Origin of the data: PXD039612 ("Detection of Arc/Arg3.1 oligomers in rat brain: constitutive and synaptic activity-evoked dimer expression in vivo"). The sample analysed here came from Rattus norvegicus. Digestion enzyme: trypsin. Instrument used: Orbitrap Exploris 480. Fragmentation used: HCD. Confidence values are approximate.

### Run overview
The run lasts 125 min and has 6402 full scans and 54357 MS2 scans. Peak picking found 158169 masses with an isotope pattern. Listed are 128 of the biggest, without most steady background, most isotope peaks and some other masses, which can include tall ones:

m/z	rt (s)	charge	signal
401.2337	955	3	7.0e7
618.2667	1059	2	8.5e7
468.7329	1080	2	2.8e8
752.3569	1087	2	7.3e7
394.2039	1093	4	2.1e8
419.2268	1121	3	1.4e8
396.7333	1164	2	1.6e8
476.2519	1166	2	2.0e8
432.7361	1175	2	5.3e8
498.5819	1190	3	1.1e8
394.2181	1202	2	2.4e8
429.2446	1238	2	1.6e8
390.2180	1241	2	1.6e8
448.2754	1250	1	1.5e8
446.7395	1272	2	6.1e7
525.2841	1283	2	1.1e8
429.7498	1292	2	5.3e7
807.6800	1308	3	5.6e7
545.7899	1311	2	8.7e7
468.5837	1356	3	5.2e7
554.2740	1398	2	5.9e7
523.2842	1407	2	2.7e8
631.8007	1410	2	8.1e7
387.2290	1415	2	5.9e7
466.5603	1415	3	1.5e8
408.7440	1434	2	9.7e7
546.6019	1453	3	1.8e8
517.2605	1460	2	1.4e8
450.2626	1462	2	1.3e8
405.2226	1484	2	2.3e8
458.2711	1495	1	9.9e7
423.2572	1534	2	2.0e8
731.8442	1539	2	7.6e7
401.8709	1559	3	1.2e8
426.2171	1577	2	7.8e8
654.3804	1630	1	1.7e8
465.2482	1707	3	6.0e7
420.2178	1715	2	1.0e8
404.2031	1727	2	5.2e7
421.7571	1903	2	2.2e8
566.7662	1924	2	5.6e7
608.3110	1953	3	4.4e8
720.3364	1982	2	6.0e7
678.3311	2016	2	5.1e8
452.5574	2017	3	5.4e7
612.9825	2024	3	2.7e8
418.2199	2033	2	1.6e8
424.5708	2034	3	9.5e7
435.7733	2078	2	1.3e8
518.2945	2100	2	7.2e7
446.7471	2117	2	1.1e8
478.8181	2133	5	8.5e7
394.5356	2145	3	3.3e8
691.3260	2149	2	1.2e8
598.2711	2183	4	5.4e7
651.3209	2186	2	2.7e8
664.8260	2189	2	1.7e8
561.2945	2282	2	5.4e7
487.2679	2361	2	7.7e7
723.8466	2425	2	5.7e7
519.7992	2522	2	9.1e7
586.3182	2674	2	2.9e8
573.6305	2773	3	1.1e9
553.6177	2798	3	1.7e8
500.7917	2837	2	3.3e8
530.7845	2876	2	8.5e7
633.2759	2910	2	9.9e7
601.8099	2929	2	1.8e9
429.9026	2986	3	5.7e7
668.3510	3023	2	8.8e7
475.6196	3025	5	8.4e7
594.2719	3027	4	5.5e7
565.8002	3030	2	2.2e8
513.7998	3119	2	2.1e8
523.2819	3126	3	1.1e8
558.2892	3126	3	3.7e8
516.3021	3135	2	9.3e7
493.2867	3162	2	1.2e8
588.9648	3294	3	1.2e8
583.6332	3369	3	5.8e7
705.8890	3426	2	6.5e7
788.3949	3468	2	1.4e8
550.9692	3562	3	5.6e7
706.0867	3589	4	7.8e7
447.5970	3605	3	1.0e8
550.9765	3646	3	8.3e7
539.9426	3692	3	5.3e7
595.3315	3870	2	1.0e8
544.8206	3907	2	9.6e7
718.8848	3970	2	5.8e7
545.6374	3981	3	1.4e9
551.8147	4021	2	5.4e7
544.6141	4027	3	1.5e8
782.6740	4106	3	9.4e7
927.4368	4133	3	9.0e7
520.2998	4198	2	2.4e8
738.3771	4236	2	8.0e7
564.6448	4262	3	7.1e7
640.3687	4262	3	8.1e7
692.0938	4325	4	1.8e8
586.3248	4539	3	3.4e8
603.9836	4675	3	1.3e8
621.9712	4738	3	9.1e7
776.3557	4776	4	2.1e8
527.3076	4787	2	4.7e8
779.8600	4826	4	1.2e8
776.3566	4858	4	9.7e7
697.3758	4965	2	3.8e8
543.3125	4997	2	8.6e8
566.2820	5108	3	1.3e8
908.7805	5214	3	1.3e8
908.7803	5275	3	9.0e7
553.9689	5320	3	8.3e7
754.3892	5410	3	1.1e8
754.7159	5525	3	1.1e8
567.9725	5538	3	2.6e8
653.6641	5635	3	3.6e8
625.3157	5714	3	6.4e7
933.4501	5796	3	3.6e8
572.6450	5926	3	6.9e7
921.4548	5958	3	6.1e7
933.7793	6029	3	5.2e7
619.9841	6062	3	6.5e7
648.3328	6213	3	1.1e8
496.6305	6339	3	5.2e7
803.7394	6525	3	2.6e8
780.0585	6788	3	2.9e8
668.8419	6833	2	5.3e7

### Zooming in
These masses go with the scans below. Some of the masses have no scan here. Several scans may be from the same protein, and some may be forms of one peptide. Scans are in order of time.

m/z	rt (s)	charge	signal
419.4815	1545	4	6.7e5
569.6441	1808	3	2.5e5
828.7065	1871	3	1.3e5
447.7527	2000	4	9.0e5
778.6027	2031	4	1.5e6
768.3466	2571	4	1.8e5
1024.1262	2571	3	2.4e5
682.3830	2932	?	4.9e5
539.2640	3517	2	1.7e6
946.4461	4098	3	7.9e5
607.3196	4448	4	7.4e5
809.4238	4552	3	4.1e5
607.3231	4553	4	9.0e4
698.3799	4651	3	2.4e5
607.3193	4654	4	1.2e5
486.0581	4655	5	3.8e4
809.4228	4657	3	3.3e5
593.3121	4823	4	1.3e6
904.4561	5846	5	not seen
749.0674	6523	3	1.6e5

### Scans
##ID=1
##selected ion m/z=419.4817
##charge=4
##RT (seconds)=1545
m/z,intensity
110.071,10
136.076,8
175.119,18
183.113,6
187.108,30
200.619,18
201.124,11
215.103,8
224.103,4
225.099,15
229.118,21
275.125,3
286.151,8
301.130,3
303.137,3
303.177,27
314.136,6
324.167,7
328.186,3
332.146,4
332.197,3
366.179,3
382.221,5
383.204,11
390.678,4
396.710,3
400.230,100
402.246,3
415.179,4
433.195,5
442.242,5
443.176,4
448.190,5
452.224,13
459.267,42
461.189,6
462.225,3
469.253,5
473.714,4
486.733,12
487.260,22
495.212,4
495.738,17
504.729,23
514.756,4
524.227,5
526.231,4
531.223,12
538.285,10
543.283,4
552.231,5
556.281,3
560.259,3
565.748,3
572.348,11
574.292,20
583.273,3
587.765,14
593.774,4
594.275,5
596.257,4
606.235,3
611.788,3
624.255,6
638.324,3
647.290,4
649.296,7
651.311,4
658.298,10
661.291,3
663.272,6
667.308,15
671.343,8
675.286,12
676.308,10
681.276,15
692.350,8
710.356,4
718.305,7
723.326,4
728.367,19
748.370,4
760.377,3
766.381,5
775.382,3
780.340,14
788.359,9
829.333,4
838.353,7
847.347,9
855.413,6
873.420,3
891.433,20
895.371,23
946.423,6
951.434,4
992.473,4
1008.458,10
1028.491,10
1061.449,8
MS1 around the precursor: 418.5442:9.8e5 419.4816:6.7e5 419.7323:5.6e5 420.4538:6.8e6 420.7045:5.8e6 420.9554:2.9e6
Peptide call: SHVVSQHQSLLGNIR (99%)
Source protein: ATP synthase F(1) complex subunit alpha, mitochondrial (Atp5f1a, P15999)
Peak assignments:
m/z 459.267: y4
m/z 175.119: y1
m/z 495.738: b9^2
m/z 225.099: b2
m/z 452.224: b8^2
m/z 486.733: b9-H2O^2
m/z 572.348: y5
m/z 110.071: imm(H)
m/z 324.167: b3
m/z 442.242: y4-NH3
m/z 543.283: b10-H2O^2
m/z 638.324: b6
m/z 775.382: b7
m/z 402.246: y3

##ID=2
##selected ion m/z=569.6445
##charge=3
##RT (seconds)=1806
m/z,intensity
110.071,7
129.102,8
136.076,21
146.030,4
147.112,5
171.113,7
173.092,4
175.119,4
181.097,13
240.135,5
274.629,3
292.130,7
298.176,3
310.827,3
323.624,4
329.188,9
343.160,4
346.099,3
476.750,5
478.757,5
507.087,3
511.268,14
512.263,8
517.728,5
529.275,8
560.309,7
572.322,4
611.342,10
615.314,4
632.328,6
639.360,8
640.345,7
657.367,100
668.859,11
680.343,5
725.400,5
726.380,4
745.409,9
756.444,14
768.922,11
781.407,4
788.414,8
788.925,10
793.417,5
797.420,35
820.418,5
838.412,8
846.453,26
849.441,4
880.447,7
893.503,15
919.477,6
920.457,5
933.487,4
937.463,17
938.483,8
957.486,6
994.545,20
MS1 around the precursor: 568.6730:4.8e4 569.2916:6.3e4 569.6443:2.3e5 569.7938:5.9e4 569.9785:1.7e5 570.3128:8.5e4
Peptide call: IGSLDNITHVPGGGNKK (99%)
Source protein: Microtubule-associated protein tau (Mapt, P19332)
Peak assignments:
m/z 657.367: y7
m/z 797.420: y16^2
m/z 994.545: y10
m/z 893.503: y9
m/z 756.444: y8
m/z 668.859: y13^2
m/z 768.922: y15^2
m/z 611.342: y12^2
m/z 329.188: y7^2
m/z 788.414: y16-H2O^2
m/z 129.102: y1-H2O
m/z 560.309: y6
m/z 171.113: b2
m/z 110.071: imm(H)
m/z 640.345: y7-NH3
m/z 725.400: y14^2
m/z 240.135: b3-H2O
m/z 147.112: y1
m/z 933.487: b9-H2O
m/z 343.160: internal LDN

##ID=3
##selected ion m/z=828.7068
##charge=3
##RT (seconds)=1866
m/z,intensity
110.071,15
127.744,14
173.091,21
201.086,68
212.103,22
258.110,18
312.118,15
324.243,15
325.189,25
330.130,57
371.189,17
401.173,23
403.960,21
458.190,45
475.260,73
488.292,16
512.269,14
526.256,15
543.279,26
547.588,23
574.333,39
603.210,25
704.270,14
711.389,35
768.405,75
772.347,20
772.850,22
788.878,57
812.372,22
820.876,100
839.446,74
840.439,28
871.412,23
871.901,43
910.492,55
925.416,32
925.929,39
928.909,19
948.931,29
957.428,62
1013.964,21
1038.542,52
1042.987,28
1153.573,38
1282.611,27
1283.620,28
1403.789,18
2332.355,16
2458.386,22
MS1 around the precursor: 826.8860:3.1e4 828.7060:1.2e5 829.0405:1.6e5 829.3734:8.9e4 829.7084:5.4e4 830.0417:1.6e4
Peptide call: AEEAGIGDTPNM[Oxidation]EDQAAGHVTQAR (99%)
Source protein: a variant or close relative of Microtubule-associated protein tau (Mapt, P19332)
Peak assignments:
m/z 820.876: y15^2
m/z 768.405: y7
m/z 839.446: y8
m/z 475.260: y4
m/z 201.086: b2
m/z 957.428: y18^2
m/z 330.130: b3
m/z 788.878: y15-CH4SO^2
m/z 910.492: y9
m/z 1038.542: y10
m/z 458.190: b5
m/z 574.333: y5
m/z 1153.573: y11
m/z 711.389: y6
m/z 1283.620: y12 13C
m/z 1282.611: y12
m/z 603.210: internal PNM[Oxidation]ED
m/z 401.173: b4
m/z 871.412: y16^2
m/z 212.103: internal PN
m/z 812.372: y15-NH3^2
m/z 772.850: y14^2 13C
m/z 1013.964: y19^2
m/z 173.091: a2
m/z 772.347: y14^2
m/z 928.909: y17^2
m/z 258.110: internal EAG
m/z 371.189: internal EAGI
m/z 110.071: imm(H)
m/z 312.118: b3-H2O

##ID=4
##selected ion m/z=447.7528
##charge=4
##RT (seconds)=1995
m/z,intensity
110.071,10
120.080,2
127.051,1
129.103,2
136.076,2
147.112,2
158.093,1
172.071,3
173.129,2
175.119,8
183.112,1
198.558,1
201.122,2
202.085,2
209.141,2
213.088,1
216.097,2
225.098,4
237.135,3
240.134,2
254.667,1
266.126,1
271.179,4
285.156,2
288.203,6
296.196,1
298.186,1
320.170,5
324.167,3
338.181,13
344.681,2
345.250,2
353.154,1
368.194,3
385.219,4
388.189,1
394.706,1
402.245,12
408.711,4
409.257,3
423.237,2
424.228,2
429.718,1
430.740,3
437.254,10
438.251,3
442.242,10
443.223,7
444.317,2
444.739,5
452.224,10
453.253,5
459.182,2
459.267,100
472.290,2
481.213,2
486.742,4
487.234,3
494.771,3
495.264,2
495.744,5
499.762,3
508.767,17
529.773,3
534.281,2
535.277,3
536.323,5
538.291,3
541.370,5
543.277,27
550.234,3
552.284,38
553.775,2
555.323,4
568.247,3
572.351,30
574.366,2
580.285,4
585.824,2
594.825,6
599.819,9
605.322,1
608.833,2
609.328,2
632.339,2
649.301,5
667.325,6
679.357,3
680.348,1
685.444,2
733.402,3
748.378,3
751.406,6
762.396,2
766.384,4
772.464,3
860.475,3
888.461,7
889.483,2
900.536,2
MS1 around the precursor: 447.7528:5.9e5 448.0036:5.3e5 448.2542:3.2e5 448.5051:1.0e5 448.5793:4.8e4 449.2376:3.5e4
Against scan 1, this peptide measures about 113.08 Da heavier. Shared peaks include scan 1's y1, y3, y4 and y5. Moved by the same mass, divided by the ion's charge: scan 1's b2 to 338.181 (b3 here), b3 to 437.254 (b4 here), b6 to 751.406 (b7 here), b7 to 888.461 (b8 here), b8^2 to 508.767 (b9^2 here).
Peptide call: LSHVVSQHQSLLGNIR (99%)
Source protein: ATP synthase F(1) complex subunit alpha, mitochondrial (Atp5f1a, P15999)
Peak assignments:
m/z 459.267: y4
m/z 552.284: b10^2
m/z 572.351: y5
m/z 543.277: b10-H2O^2
m/z 508.767: b9^2
m/z 338.181: b3
m/z 402.245: y3
m/z 110.071: imm(H)
m/z 452.224: internal VSQH
m/z 442.242: y4-NH3
m/z 437.254: b4
m/z 599.819: b11-H2O^2
m/z 175.119: y1
m/z 888.461: b8
m/z 288.203: y2
m/z 751.406: b7
m/z 536.323: b5
m/z 320.170: b3-H2O
m/z 444.739: b8^2
m/z 225.098: internal SH
m/z 385.219: y3-NH3
m/z 271.179: y2-NH3
m/z 555.323: y5-NH3
m/z 772.464: y7
m/z 237.135: internal HV
m/z 324.167: internal SHV
m/z 499.762: b9-H2O^2
m/z 733.402: b7-H2O
m/z 860.475: a8
m/z 172.071: internal GN
m/z 409.257: a4
m/z 481.213: internal SQHQ
m/z 173.129: a2
m/z 608.833: b11^2
m/z 900.536: y8
m/z 423.237: internal SHVV
m/z 216.097: internal SQ
m/z 285.156: internal LGN
m/z 685.444: y6
m/z 209.141: internal HV-CO
m/z 201.122: b2
m/z 266.126: internal QH
m/z 353.154: internal SQH
m/z 183.112: b2-H2O
m/z 158.093: y1-NH3

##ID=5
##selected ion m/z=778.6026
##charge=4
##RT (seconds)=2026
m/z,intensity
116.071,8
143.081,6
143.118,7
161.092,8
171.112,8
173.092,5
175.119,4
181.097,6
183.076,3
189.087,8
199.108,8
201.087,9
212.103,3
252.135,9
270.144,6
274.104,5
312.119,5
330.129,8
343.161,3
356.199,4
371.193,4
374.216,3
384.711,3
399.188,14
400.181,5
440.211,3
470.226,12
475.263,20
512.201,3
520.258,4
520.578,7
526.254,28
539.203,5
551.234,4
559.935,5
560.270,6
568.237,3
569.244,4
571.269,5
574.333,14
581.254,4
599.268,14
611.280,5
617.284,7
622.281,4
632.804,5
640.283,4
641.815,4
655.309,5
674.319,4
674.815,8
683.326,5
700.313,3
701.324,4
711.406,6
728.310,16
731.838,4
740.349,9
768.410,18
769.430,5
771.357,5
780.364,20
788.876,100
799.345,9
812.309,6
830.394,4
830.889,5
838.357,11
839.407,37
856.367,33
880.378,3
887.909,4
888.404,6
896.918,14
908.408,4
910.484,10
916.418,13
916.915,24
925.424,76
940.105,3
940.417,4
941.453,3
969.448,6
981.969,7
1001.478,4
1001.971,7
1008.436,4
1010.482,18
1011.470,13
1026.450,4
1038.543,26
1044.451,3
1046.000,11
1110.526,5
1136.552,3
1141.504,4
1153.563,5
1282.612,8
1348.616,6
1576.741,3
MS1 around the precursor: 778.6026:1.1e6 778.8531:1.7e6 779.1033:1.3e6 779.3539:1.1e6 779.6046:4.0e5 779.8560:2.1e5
Peptide call: STPTAEAEE[Carbamidomethyl]AGIGDTPNMEDQAAGHVTQAR (10%); STPTAEAE[Carbamidomethyl]EAGIGDTPNMEDQAAGHVTQAR (10%); STPTAEAEEAGIGD[Carbamidomethyl]TPNMEDQAAGHVTQAR (5%); STPTAE[Carbamidomethyl]AEEAGIGDTPNMEDQAAGHVTQAR (5%)
The site of the modification is ambiguous.
Source protein: a variant or close relative of Microtubule-associated protein tau (Mapt, P19332), if the peptide is right
Peak assignments under the best match:
m/z 1038.543: y10
m/z 475.263: y4
m/z 768.410: y7
m/z 574.333: y5
m/z 910.484: y9
m/z 161.092: a2
m/z 189.087: b2
m/z 1282.612: y12
m/z 1153.563: y11
m/z 632.804: y12-H2O^2
m/z 641.815: y12^2
m/z 1026.450: b10-H2O
m/z 356.199: y6^2
m/z 940.417: y18-H2O^2
m/z 175.119: y1
m/z 1136.552: y11-NH3
m/z 384.711: y7^2
m/z 440.211: b5-H2O
m/z 1044.451: b10
m/z 374.216: y3

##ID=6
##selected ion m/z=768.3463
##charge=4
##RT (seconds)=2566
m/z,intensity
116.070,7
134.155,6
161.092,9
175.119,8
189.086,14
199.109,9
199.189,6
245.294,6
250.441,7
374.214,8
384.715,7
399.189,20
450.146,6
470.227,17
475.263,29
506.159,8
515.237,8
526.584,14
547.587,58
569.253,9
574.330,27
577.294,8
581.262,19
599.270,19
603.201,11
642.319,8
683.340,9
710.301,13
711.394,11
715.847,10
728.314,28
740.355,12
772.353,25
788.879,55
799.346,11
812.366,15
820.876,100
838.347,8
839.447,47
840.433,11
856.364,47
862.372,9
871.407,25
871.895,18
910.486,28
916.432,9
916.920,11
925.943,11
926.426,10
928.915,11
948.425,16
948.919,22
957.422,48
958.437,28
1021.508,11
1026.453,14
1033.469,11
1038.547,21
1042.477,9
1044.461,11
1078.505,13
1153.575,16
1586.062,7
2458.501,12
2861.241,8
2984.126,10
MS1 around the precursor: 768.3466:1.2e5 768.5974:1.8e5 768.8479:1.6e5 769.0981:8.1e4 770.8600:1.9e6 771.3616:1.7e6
Against scan 3, this peptide measures about 586.26 Da heavier. The peaks in common include that scan's y9, y10, y11, y14^2, y15^2, y16^2, y17^2 and y18^2. Moved by the same mass: scan 3's b5 to 1044.461 (b11 here).
Peptide call: STPTAEAEEAGIGDTPNM[Oxidation]EDQAAGHVTQAR (99%)
Source protein: a variant or close relative of Microtubule-associated protein tau (Mapt, P19332)
Peak assignments:
m/z 820.876: y15^2
m/z 547.587: y15^3
m/z 788.879: y15-CH4SO^2
m/z 957.422: y18^2
m/z 839.447: y8
m/z 475.263: y4
m/z 910.486: y9
m/z 574.330: y5
m/z 871.407: y16^2
m/z 772.353: y14^2
m/z 948.919: y18-NH3^2
m/z 1038.547: y10
m/z 399.189: internal PTAE
m/z 599.270: internal PTAEAE
m/z 581.262: y16^3
m/z 470.227: internal PTAEA
m/z 948.425: y18-H2O^2
m/z 1153.575: y11
m/z 812.366: y15-NH3^2
m/z 189.086: b2
m/z 1026.453: b11-H2O
m/z 740.355: y14-CH4SO^2
m/z 711.394: y6
m/z 928.915: y17^2
m/z 1033.469: y20-H2O^2
m/z 1044.461: b11
m/z 1021.508: y10-NH3
m/z 161.092: a2
m/z 199.109: internal TP
m/z 569.253: b6-H2O
m/z 1042.477: y20^2
m/z 577.294: y11^2
m/z 515.237: y14^3
m/z 374.214: y3
m/z 175.119: y1
m/z 506.159: internal NM[Oxidation]ED
m/z 384.715: y7^2

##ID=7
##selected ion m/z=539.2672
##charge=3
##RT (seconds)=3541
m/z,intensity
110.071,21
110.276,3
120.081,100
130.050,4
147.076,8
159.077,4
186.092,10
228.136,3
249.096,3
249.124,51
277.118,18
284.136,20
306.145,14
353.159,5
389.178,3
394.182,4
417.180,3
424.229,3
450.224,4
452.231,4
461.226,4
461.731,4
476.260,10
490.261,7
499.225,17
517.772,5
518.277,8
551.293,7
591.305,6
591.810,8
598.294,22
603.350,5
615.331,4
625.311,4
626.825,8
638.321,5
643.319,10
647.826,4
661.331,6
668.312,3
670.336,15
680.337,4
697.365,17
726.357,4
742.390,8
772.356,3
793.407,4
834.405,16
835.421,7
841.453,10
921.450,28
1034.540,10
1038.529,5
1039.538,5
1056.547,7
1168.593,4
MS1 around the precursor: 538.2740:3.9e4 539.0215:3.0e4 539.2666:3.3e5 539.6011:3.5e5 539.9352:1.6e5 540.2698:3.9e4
Peptide call: FESAFLSHVVSQHQ (99%)
Source protein: ATP synthase F(1) complex subunit alpha, mitochondrial (Atp5f1a, P15999)
Peak assignments:
m/z 120.081: imm(F)
m/z 249.124: a2
m/z 921.450: y8
m/z 598.294: y5
m/z 110.071: imm(H)
m/z 284.136: y2
m/z 277.118: b2
m/z 499.225: y4
m/z 697.365: y6
m/z 670.336: y12^2
m/z 306.145: internal SAF
m/z 1034.540: y9
m/z 147.076: y1
m/z 591.810: y10^2 13C
m/z 626.825: y11^2
m/z 661.331: y12-H2O^2
m/z 591.305: y10^2
m/z 517.772: y9^2
m/z 353.159: internal SQH
m/z 726.357: b13-H2O^2
m/z 461.731: y8^2 13C
m/z 680.337: y6-NH3
m/z 130.050: y1-NH3
m/z 159.077: internal SA
m/z 461.226: y8^2
m/z 394.182: y3-H2O
m/z 417.180: b4-H2O

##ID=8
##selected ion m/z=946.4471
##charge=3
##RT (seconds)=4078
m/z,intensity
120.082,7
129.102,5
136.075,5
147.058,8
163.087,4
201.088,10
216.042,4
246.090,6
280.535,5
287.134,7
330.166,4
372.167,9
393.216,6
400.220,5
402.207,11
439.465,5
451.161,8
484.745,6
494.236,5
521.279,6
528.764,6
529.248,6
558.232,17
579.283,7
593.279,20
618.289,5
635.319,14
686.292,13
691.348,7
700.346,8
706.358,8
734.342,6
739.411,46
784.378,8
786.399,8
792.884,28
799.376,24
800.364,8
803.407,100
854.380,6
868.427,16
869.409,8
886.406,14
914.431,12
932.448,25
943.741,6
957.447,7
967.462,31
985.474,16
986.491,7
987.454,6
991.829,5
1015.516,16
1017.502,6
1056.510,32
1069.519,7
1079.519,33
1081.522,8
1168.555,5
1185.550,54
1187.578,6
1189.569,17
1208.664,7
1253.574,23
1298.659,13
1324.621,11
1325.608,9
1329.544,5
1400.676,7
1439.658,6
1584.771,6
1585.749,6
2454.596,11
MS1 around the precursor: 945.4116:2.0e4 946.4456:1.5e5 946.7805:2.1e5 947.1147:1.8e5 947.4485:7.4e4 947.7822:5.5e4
Peptide call: AYHE[Carbamidomethyl]QLTVAEITNAC[Carbamidomethyl]FEPANQM[Oxidation]VK (25%); [Carbamidomethyl]-AYHEQLTVAEITNAC[Carbamidomethyl]FEPANQM[Oxidation]VK (10%)
The site of the modification is ambiguous.
Source protein: Tubulin alpha-1C chain (Tuba1c, Q6AYZ1), if the peptide is right
Peak assignments under the best match:
m/z 803.407: y7
m/z 739.411: y7-CH4SO
m/z 1079.519: y9
m/z 932.448: y8
m/z 799.376: b6
m/z 558.232: b4
m/z 1015.516: y9-CH4SO
m/z 635.319: y5
m/z 686.292: b5
m/z 914.431: y8-H2O
m/z 402.207: y7^2
m/z 372.167: b3
m/z 706.358: y6
m/z 120.082: imm(F)
m/z 287.134: internal TNA
m/z 521.279: y4
m/z 393.216: y3
m/z 618.289: y5-NH3
m/z 136.075: imm(Y)
m/z 400.220: internal ITNA
m/z 129.102: y1-H2O

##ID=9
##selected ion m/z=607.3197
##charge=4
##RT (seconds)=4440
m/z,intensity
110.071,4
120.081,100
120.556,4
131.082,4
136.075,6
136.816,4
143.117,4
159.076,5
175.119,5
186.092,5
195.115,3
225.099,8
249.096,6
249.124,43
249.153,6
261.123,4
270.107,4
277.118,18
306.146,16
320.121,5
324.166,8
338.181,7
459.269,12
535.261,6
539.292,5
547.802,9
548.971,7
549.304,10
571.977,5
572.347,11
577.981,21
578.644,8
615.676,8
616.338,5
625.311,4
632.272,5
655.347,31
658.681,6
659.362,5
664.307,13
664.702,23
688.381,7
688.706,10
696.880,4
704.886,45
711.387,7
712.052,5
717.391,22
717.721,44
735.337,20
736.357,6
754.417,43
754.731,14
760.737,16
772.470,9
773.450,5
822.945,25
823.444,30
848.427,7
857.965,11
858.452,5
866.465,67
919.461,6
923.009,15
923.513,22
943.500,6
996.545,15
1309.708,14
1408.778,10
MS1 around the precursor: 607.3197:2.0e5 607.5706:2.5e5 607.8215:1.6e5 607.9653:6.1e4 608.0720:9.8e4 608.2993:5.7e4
Against scan 4, the neutral mass is about 638.27 Da heavier. Recurring here: that scan's y1, y4, y5 and y7.
Peptide call: FESAFLSHVVSQH[Carbamidomethyl]QSLLGNIR (70%)
Source protein: ATP synthase F(1) complex subunit alpha, mitochondrial (Atp5f1a, P15999), if the peptide is right
Peak assignments:
m/z 120.081: imm(F)
m/z 866.465: y15^2
m/z 704.886: y12^2
m/z 717.721: y19^3 13C
m/z 249.124: a2
m/z 754.417: y13^2
m/z 655.347: y11^2
m/z 823.444: y14^2 13C
m/z 822.945: y14^2
m/z 664.702: y17^3
m/z 717.391: y19^3
m/z 923.513: y16^2 13C
m/z 577.981: y15^3
m/z 277.118: b2
m/z 306.146: internal SAF
m/z 923.009: y16^2
m/z 996.545: y17^2
m/z 1309.708: y11
m/z 459.269: y4
m/z 572.347: y5
m/z 857.965: y15-NH3^2
m/z 1408.778: y12
m/z 549.304: y14^3 13C
m/z 772.470: y7
m/z 547.802: y9^2
m/z 324.166: internal SHV
m/z 225.099: internal SH
m/z 615.676: y16^3
m/z 548.971: y14^3
m/z 688.381: y18^3
m/z 338.181: internal LSH
m/z 919.461: b16-NH3^2
m/z 539.292: y9-NH3^2
m/z 175.119: y1
m/z 159.076: internal SA
m/z 131.082: internal SA-CO
m/z 110.071: imm(H)

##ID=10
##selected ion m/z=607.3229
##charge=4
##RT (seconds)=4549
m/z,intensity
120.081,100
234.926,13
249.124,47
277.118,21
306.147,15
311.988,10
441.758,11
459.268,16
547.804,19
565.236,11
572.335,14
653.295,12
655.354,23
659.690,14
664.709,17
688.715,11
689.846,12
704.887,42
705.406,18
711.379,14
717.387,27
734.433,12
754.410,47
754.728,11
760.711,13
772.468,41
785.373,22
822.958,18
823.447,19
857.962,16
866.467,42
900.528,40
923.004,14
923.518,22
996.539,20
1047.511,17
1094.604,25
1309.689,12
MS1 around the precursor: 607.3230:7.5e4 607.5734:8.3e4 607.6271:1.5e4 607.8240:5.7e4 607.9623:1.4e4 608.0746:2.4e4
Compared with scan 4, the neutral mass is about 638.28 Da heavier. Recurring here: scan 4's y4, y7 and y8.
Peptide call: FESAFLSHVVSQH[Carbamidomethyl]QSLLGNIR (90%)
Source protein: ATP synthase F(1) complex subunit alpha, mitochondrial (Atp5f1a, P15999)
Peak assignments:
m/z 120.081: imm(F)
m/z 249.124: a2
m/z 754.410: y13^2
m/z 704.887: y12^2
m/z 866.467: y15^2
m/z 772.468: y7
m/z 900.528: y8
m/z 717.387: y19^3
m/z 1094.604: y9
m/z 655.354: y11^2
m/z 277.118: b2
m/z 996.539: y17^2
m/z 547.804: y9^2
m/z 822.958: y14^2
m/z 664.709: y17^3
m/z 459.268: y4
m/z 857.962: y15-NH3^2
m/z 306.147: internal SAF
m/z 923.004: y16^2
m/z 1309.689: y11
m/z 441.758: y8-H2O^2

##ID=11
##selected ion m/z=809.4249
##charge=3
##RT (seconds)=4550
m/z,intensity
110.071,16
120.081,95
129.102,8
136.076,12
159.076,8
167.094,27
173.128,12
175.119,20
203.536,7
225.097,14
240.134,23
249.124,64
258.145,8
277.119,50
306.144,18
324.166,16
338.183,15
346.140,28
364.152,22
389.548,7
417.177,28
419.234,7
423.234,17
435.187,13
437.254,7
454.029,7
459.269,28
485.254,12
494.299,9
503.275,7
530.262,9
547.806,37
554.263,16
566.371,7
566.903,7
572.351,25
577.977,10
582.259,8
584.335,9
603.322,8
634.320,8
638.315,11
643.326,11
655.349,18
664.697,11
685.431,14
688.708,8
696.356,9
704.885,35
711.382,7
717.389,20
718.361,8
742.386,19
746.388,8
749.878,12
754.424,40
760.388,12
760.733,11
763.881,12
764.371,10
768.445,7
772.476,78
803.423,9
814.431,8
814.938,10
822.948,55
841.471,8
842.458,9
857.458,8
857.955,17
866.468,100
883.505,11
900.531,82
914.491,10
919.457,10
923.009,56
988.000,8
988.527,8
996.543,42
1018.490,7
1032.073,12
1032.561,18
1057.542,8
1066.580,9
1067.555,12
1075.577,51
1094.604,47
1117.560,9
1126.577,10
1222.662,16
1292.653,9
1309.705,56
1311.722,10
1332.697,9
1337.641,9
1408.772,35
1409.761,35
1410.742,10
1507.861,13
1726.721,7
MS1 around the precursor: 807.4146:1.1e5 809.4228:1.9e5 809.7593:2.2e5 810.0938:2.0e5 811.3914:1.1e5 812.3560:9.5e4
The same neutral mass as scan 10, in a different charge state and at about the same time. The peaks in common include that scan's y11^2, y12^2, y13^2, y14^2, y15^2, y16^2, y17^2 and y19^3.
Peptide call: FESAFLSHVVSQH[Carbamidomethyl]QSLLGNIR (90%)
Source protein: ATP synthase F(1) complex subunit alpha, mitochondrial (Atp5f1a, P15999)
Peak assignments:
m/z 866.468: y15^2
m/z 120.081: imm(F)
m/z 900.531: y8
m/z 772.476: y7
m/z 249.124: a2
m/z 1309.705: y11
m/z 923.009: y16^2
m/z 822.948: y14^2
m/z 1075.577: y19^2
m/z 277.119: b2
m/z 1094.604: y9
m/z 996.543: y17^2
m/z 754.424: y13^2
m/z 547.806: y9^2
m/z 704.885: y12^2
m/z 1408.772: y12
m/z 417.177: b4-H2O
m/z 346.140: b3-H2O
m/z 459.269: y4
m/z 572.351: y5
m/z 364.152: b3
m/z 717.389: y19^3
m/z 175.119: y1
m/z 306.144: internal SAF
m/z 655.349: y11^2
m/z 857.955: y15-NH3^2
m/z 423.234: internal SHVV
m/z 324.166: internal SHV
m/z 110.071: imm(H)
m/z 1222.662: y10
m/z 554.263: a5
m/z 338.183: internal LSH
m/z 685.431: y6
m/z 225.097: internal SH
m/z 435.187: b4
m/z 1507.861: y13
m/z 485.254: internal FLSH
m/z 763.881: b13^2
m/z 1032.073: y18^2
m/z 883.505: y8-NH3
m/z 1126.577: b20^2
m/z 919.457: b16-NH3^2
m/z 914.491: y16-NH3^2
m/z 814.938: y14-NH3^2 13C
m/z 764.371: b7-H2O
m/z 1066.580: y19-H2O^2
m/z 1292.653: y11-NH3
m/z 1117.560: b10
m/z 803.423: precursor-H2O^3
m/z 582.259: b5
m/z 159.076: internal SA
m/z 857.458: y15-H2O^2
m/z 603.322: y10-NH3^2
m/z 814.431: y14-NH3^2
m/z 1018.490: b9
m/z 437.254: internal LSHV

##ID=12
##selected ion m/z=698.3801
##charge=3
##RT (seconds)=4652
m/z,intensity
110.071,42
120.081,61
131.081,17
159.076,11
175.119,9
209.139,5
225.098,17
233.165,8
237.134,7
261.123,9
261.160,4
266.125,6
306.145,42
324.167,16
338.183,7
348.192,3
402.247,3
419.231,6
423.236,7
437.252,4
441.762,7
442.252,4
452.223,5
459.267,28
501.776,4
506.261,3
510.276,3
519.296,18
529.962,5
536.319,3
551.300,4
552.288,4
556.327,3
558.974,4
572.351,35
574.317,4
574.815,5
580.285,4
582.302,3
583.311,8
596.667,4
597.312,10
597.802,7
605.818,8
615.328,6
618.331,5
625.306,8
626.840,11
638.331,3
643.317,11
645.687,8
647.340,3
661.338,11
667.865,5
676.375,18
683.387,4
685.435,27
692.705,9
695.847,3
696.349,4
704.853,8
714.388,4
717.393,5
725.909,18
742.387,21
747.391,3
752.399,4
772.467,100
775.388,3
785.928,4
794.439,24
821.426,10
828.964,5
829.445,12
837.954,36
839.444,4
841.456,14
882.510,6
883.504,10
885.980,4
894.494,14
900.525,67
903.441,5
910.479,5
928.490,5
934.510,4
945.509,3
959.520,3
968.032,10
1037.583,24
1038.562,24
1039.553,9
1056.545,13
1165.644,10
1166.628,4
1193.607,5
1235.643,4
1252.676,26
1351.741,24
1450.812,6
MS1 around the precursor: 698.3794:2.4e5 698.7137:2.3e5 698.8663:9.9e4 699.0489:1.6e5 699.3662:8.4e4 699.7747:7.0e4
Against scan 4, the neutral mass is about 305.14 Da heavier. The peaks in common include that scan's y1, y3, y4, y5, y6, y7 and y8. Moved by the same mass: that scan's b2 to 506.261 (b5 here), b3 to 643.317 (b6 here), b4 to 742.387 (b7 here), b5 to 841.456 (b8 here), b7 to 1056.545 (b10 here).
Peptide call: SAFLSHVVSQHQSLLGNIR (99%)
Source protein: ATP synthase F(1) complex subunit alpha, mitochondrial (Atp5f1a, P15999)
Peak assignments:
m/z 772.467: y7
m/z 900.525: y8
m/z 120.081: imm(F)
m/z 110.071: imm(H)
m/z 306.145: b3
m/z 837.954: y15^2
m/z 572.351: y5
m/z 459.267: y4
m/z 685.435: y6
m/z 1252.676: y11
m/z 794.439: y14^2
m/z 1351.741: y12
m/z 1037.583: y9
m/z 742.387: b7
m/z 519.296: y9^2
m/z 725.909: y13^2
m/z 676.375: y12^2
m/z 131.081: a2
m/z 225.098: internal SH
m/z 324.167: internal SHV
m/z 841.456: b8
m/z 894.494: y16^2
m/z 1056.545: b10
m/z 829.445: y15-NH3^2
m/z 661.338: b12^2
m/z 159.076: b2
m/z 643.317: b6
m/z 626.840: y11^2
m/z 597.312: b11^2
m/z 883.504: y8-NH3
m/z 1165.644: y10
m/z 968.032: y17^2
m/z 175.119: y1
m/z 692.705: precursor-NH3^3
m/z 625.306: b6-H2O
m/z 645.687: y17^3
m/z 704.853: b13^2
m/z 233.165: internal FL-CO
m/z 237.134: internal HV
m/z 338.183: internal LSH
m/z 423.236: internal SHVV
m/z 441.762: y8-H2O^2
m/z 615.328: a6
m/z 419.231: b4
m/z 266.125: internal QH
m/z 882.510: y8-H2O
m/z 1450.812: y13
m/z 910.479: b9-H2O
m/z 209.139: internal HV-CO
m/z 928.490: b9
m/z 667.865: y12-NH3^2
m/z 452.223: internal VSQH
m/z 1193.607: b11
m/z 618.331: y11-NH3^2
m/z 717.393: y13-NH3^2
m/z 574.815: y10-NH3^2
m/z 1235.643: y11-NH3
m/z 714.388: a7
m/z 696.349: b13-H2O^2 13C
m/z 437.252: internal LSHV
m/z 885.980: y16-NH3^2
m/z 442.252: y8-NH3^2
m/z 785.928: y14-NH3^2
m/z 574.317: y10-H2O^2
m/z 596.667: y16^3
m/z 261.160: internal FL
m/z 959.520: y17-NH3^2
m/z 695.847: b13-H2O^2
m/z 506.261: b5
m/z 402.247: y3
m/z 348.192: internal FLS

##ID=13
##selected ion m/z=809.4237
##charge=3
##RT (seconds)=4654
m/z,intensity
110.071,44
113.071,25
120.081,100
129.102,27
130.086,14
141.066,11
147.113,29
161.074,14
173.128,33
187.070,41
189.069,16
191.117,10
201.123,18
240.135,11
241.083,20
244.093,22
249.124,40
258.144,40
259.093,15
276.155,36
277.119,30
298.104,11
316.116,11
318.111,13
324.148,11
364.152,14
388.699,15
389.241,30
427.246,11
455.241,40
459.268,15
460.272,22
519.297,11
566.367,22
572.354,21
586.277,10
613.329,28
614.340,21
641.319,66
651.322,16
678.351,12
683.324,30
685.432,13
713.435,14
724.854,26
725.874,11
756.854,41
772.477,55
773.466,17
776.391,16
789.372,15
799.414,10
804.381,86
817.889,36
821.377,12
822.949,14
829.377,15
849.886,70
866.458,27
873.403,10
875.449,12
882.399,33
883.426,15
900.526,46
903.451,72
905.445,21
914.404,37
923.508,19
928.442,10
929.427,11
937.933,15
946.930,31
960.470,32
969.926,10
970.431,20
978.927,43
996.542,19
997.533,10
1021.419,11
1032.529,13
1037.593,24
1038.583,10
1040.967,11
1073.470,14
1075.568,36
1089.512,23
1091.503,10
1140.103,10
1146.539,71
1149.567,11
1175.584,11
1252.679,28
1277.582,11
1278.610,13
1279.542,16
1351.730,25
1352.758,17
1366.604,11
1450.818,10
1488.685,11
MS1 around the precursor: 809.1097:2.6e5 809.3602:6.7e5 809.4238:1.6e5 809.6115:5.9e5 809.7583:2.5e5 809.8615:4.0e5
The same precursor as scan 11, but 2 min later. A modification may sit on another residue here, which would move the fragments between the two sites. Shared peaks include scan 11's y5, y6, y7, y8, y14^2, y15^2, y17^2 and y19^2.
Peptide call: FESAFLSH[Carbamidomethyl]VVSQHQSLLGNIR (90%)
Source protein: ATP synthase F(1) complex subunit alpha, mitochondrial (Atp5f1a, P15999)
Peak assignments:
m/z 120.081: imm(F)
m/z 772.477: y7
m/z 900.526: y8
m/z 110.071: imm(H)
m/z 249.124: a2
m/z 1075.568: y19^2
m/z 277.119: b2
m/z 1252.679: y11
m/z 866.458: y15^2
m/z 1351.730: y12
m/z 1037.593: y9
m/z 572.354: y5
m/z 996.542: y17^2
m/z 459.268: y4
m/z 822.949: y14^2
m/z 364.152: b3
m/z 685.432: y6
m/z 519.297: y9^2
m/z 1140.103: y20^2
m/z 1450.818: y13

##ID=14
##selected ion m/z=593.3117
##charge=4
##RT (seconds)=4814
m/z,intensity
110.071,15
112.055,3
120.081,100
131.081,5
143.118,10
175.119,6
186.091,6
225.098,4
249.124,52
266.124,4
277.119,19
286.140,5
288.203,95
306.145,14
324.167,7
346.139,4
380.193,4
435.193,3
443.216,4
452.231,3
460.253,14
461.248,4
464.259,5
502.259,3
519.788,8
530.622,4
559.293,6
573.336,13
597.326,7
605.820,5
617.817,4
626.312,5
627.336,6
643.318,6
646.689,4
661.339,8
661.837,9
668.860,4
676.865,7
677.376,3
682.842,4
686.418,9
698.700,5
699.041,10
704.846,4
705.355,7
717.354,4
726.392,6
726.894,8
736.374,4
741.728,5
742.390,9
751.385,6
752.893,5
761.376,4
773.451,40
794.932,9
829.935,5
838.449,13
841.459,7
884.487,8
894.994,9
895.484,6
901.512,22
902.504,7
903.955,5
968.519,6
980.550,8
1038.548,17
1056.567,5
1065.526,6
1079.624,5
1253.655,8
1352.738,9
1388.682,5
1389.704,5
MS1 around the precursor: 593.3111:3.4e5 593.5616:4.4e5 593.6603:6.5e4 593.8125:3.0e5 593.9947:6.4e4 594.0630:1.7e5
Relative to scan 13, this peptide measures about 56.03 Da lighter. The peaks in common include scan 13's b2. Shifted by that mass, divided by the ion's charge: that scan's y14^2 to 794.932, y15^2 to 838.449, y17^2 to 968.519.
Peptide call: FESAFLSHVVSQHQSLLGN[Deamidated]IR (99%)
Source protein: ATP synthase F(1) complex subunit alpha, mitochondrial (Atp5f1a, P15999)
Peak assignments:
m/z 120.081: imm(F)
m/z 288.203: y2
m/z 249.124: a2
m/z 773.451: y7
m/z 901.512: y8
m/z 277.119: b2
m/z 1038.548: y19-H2O^2
m/z 110.071: imm(H)
m/z 306.145: internal SAF
m/z 460.253: y4
m/z 573.336: y5
m/z 838.449: y15^2
m/z 699.041: y19^3 13C
m/z 686.418: y6
m/z 794.932: y14^2
m/z 1352.738: y12
m/z 894.994: y16^2
m/z 726.894: y13^2 13C
m/z 519.788: y9^2
m/z 884.487: y8-NH3
m/z 1253.655: y11
m/z 324.167: internal SHV
m/z 676.865: y12^2
m/z 627.336: y11^2
m/z 175.119: y1
m/z 559.293: b10^2
m/z 726.392: y13^2
m/z 968.519: y17^2
m/z 829.935: y15-NH3^2
m/z 741.728: y20^3
m/z 286.140: internal LGN[Deamidated]
m/z 698.700: y19^3
m/z 346.139: b3-H2O
m/z 225.098: internal SH
m/z 266.124: internal QH
m/z 435.193: b4

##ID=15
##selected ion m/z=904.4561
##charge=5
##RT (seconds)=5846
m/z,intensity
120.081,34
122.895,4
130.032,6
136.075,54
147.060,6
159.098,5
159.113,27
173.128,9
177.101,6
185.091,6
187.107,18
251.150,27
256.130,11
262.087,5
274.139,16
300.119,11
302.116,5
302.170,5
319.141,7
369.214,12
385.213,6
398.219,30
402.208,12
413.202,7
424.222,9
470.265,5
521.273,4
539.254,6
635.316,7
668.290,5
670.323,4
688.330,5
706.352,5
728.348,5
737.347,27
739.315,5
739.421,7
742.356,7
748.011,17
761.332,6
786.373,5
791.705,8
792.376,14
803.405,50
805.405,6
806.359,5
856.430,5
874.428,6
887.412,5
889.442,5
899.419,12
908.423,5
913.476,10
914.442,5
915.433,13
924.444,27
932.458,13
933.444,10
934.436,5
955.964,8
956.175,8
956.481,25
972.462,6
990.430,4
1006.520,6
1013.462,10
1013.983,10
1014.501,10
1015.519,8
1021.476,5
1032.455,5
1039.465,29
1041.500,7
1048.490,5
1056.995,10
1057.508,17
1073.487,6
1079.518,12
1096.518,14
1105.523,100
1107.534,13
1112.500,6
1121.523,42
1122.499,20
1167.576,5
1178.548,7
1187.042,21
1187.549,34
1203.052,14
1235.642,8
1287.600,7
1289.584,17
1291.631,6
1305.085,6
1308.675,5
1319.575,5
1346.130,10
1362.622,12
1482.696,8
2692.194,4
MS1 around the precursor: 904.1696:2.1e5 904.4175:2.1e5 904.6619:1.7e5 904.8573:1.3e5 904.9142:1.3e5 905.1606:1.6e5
Peptide call: IHFPLATYAPVISAEKAYHEQLTVAEITNAC[Carbamidomethyl]FEPANQM[Oxidation]VK (60%)
Source protein: Tubulin alpha-1C chain (Tuba1c, Q6AYZ1), if the peptide is right
Peak assignments:
m/z 136.075: imm(Y)
m/z 803.405: y7
m/z 120.081: imm(F)
m/z 398.219: b3
m/z 251.150: b2
m/z 915.433: y8-NH3
m/z 932.458: y8
m/z 1079.518: y9
m/z 402.208: y7^2
m/z 1346.130: y23-H2O^2
m/z 1015.519: y9-CH4SO
m/z 635.316: y5
m/z 706.352: y6
m/z 786.373: y7-NH3
m/z 914.442: y8-H2O
m/z 2692.194: y23-NH3
m/z 521.273: y4

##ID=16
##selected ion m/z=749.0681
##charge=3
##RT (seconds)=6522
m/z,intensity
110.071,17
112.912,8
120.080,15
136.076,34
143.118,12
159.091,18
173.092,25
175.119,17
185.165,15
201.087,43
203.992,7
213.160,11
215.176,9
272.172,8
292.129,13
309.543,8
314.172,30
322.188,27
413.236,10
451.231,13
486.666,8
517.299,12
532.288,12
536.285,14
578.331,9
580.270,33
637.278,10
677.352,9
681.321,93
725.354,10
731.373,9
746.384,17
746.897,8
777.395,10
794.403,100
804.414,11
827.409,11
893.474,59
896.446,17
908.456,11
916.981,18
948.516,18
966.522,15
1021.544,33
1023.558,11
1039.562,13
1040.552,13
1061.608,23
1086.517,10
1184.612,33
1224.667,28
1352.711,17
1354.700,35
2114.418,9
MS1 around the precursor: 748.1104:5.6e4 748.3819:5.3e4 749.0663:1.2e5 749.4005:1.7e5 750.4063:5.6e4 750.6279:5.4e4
Peptide call: AEIVLLDHGLYQVLTEEFR (99%)
Source protein: AarF domain-containing protein kinase 1 (Adck1, A0A8I5Y874)
Peak assignments:
m/z 794.403: y6
m/z 681.321: y5
m/z 893.474: y7
m/z 201.087: b2
m/z 1354.700: y11
m/z 136.076: imm(Y)
m/z 580.270: y4
m/z 314.172: b3
m/z 1224.667: b11
m/z 322.188: y2
m/z 173.092: a2
m/z 1061.608: b10
m/z 948.516: b9
m/z 916.981: y15^2
m/z 746.384: y12^2
m/z 1352.711: b12
m/z 175.119: y1
m/z 110.071: imm(H)
m/z 120.080: imm(F)
m/z 966.522: y16^2
m/z 185.165: internal IV-CO
m/z 451.231: y3
m/z 292.129: internal YQ
m/z 213.160: internal IV
m/z 413.236: b4

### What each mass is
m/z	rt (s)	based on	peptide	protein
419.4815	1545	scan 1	SHVVSQHQSLLGNIR	Atp5f1a
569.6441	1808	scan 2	IGSLDNITHVPGGGNKK	Mapt
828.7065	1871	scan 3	AEEAGIGDTPNM[Oxidation]EDQAAGHVTQAR	a variant or close relative of Mapt
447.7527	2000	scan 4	LSHVVSQHQSLLGNIR	Atp5f1a
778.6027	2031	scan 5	STPTAEAEE[Carbamidomethyl]AGIGDTPNMEDQAAGHVTQAR (only a guess)	a variant or close relative of Mapt, if the peptide is right
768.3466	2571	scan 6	STPTAEAEEAGIGDTPNM[Oxidation]EDQAAGHVTQAR	a variant or close relative of Mapt
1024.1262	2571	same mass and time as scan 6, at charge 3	STPTAEAEEAGIGDTPNM[Oxidation]EDQAAGHVTQAR	a variant or close relative of Mapt
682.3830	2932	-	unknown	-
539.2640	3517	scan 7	FESAFLSHVVSQHQ	Atp5f1a
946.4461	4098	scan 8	AYHE[Carbamidomethyl]QLTVAEITNAC[Carbamidomethyl]FEPANQM[Oxidation]VK (only a guess)	Tuba1c, if the peptide is right
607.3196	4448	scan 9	FESAFLSHVVSQH[Carbamidomethyl]QSLLGNIR (uncertain)	Atp5f1a, if the peptide is right
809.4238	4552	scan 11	FESAFLSHVVSQH[Carbamidomethyl]QSLLGNIR	Atp5f1a
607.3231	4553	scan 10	FESAFLSHVVSQH[Carbamidomethyl]QSLLGNIR	Atp5f1a
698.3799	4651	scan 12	SAFLSHVVSQHQSLLGNIR	Atp5f1a
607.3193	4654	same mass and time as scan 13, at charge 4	FESAFLSH[Carbamidomethyl]VVSQHQSLLGNIR	Atp5f1a
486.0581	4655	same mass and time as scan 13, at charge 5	FESAFLSH[Carbamidomethyl]VVSQHQSLLGNIR	Atp5f1a
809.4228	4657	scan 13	FESAFLSH[Carbamidomethyl]VVSQHQSLLGNIR	Atp5f1a
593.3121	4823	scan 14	FESAFLSHVVSQHQSLLGN[Deamidated]IR	Atp5f1a
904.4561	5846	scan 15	IHFPLATYAPVISAEKAYHEQLTVAEITNAC[Carbamidomethyl]FEPANQM[Oxidation]VK (uncertain)	Tuba1c, if the peptide is right
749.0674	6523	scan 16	AEIVLLDHGLYQVLTEEFR	Adck1

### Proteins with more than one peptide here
- Scans 1, 4, 7, 10, 11, 12, 13 and 14: 5 peptides of ATP synthase F(1) complex subunit alpha, mitochondrial (Atp5f1a, P15999). These scans cover residues 507-527 of its 553 residues. Scan 9 may belong here too.
- Scans 2, 3 and 6: 3 peptides of Microtubule-associated protein tau (Mapt, P19332) or of its close relatives. Scan 5 may belong here too.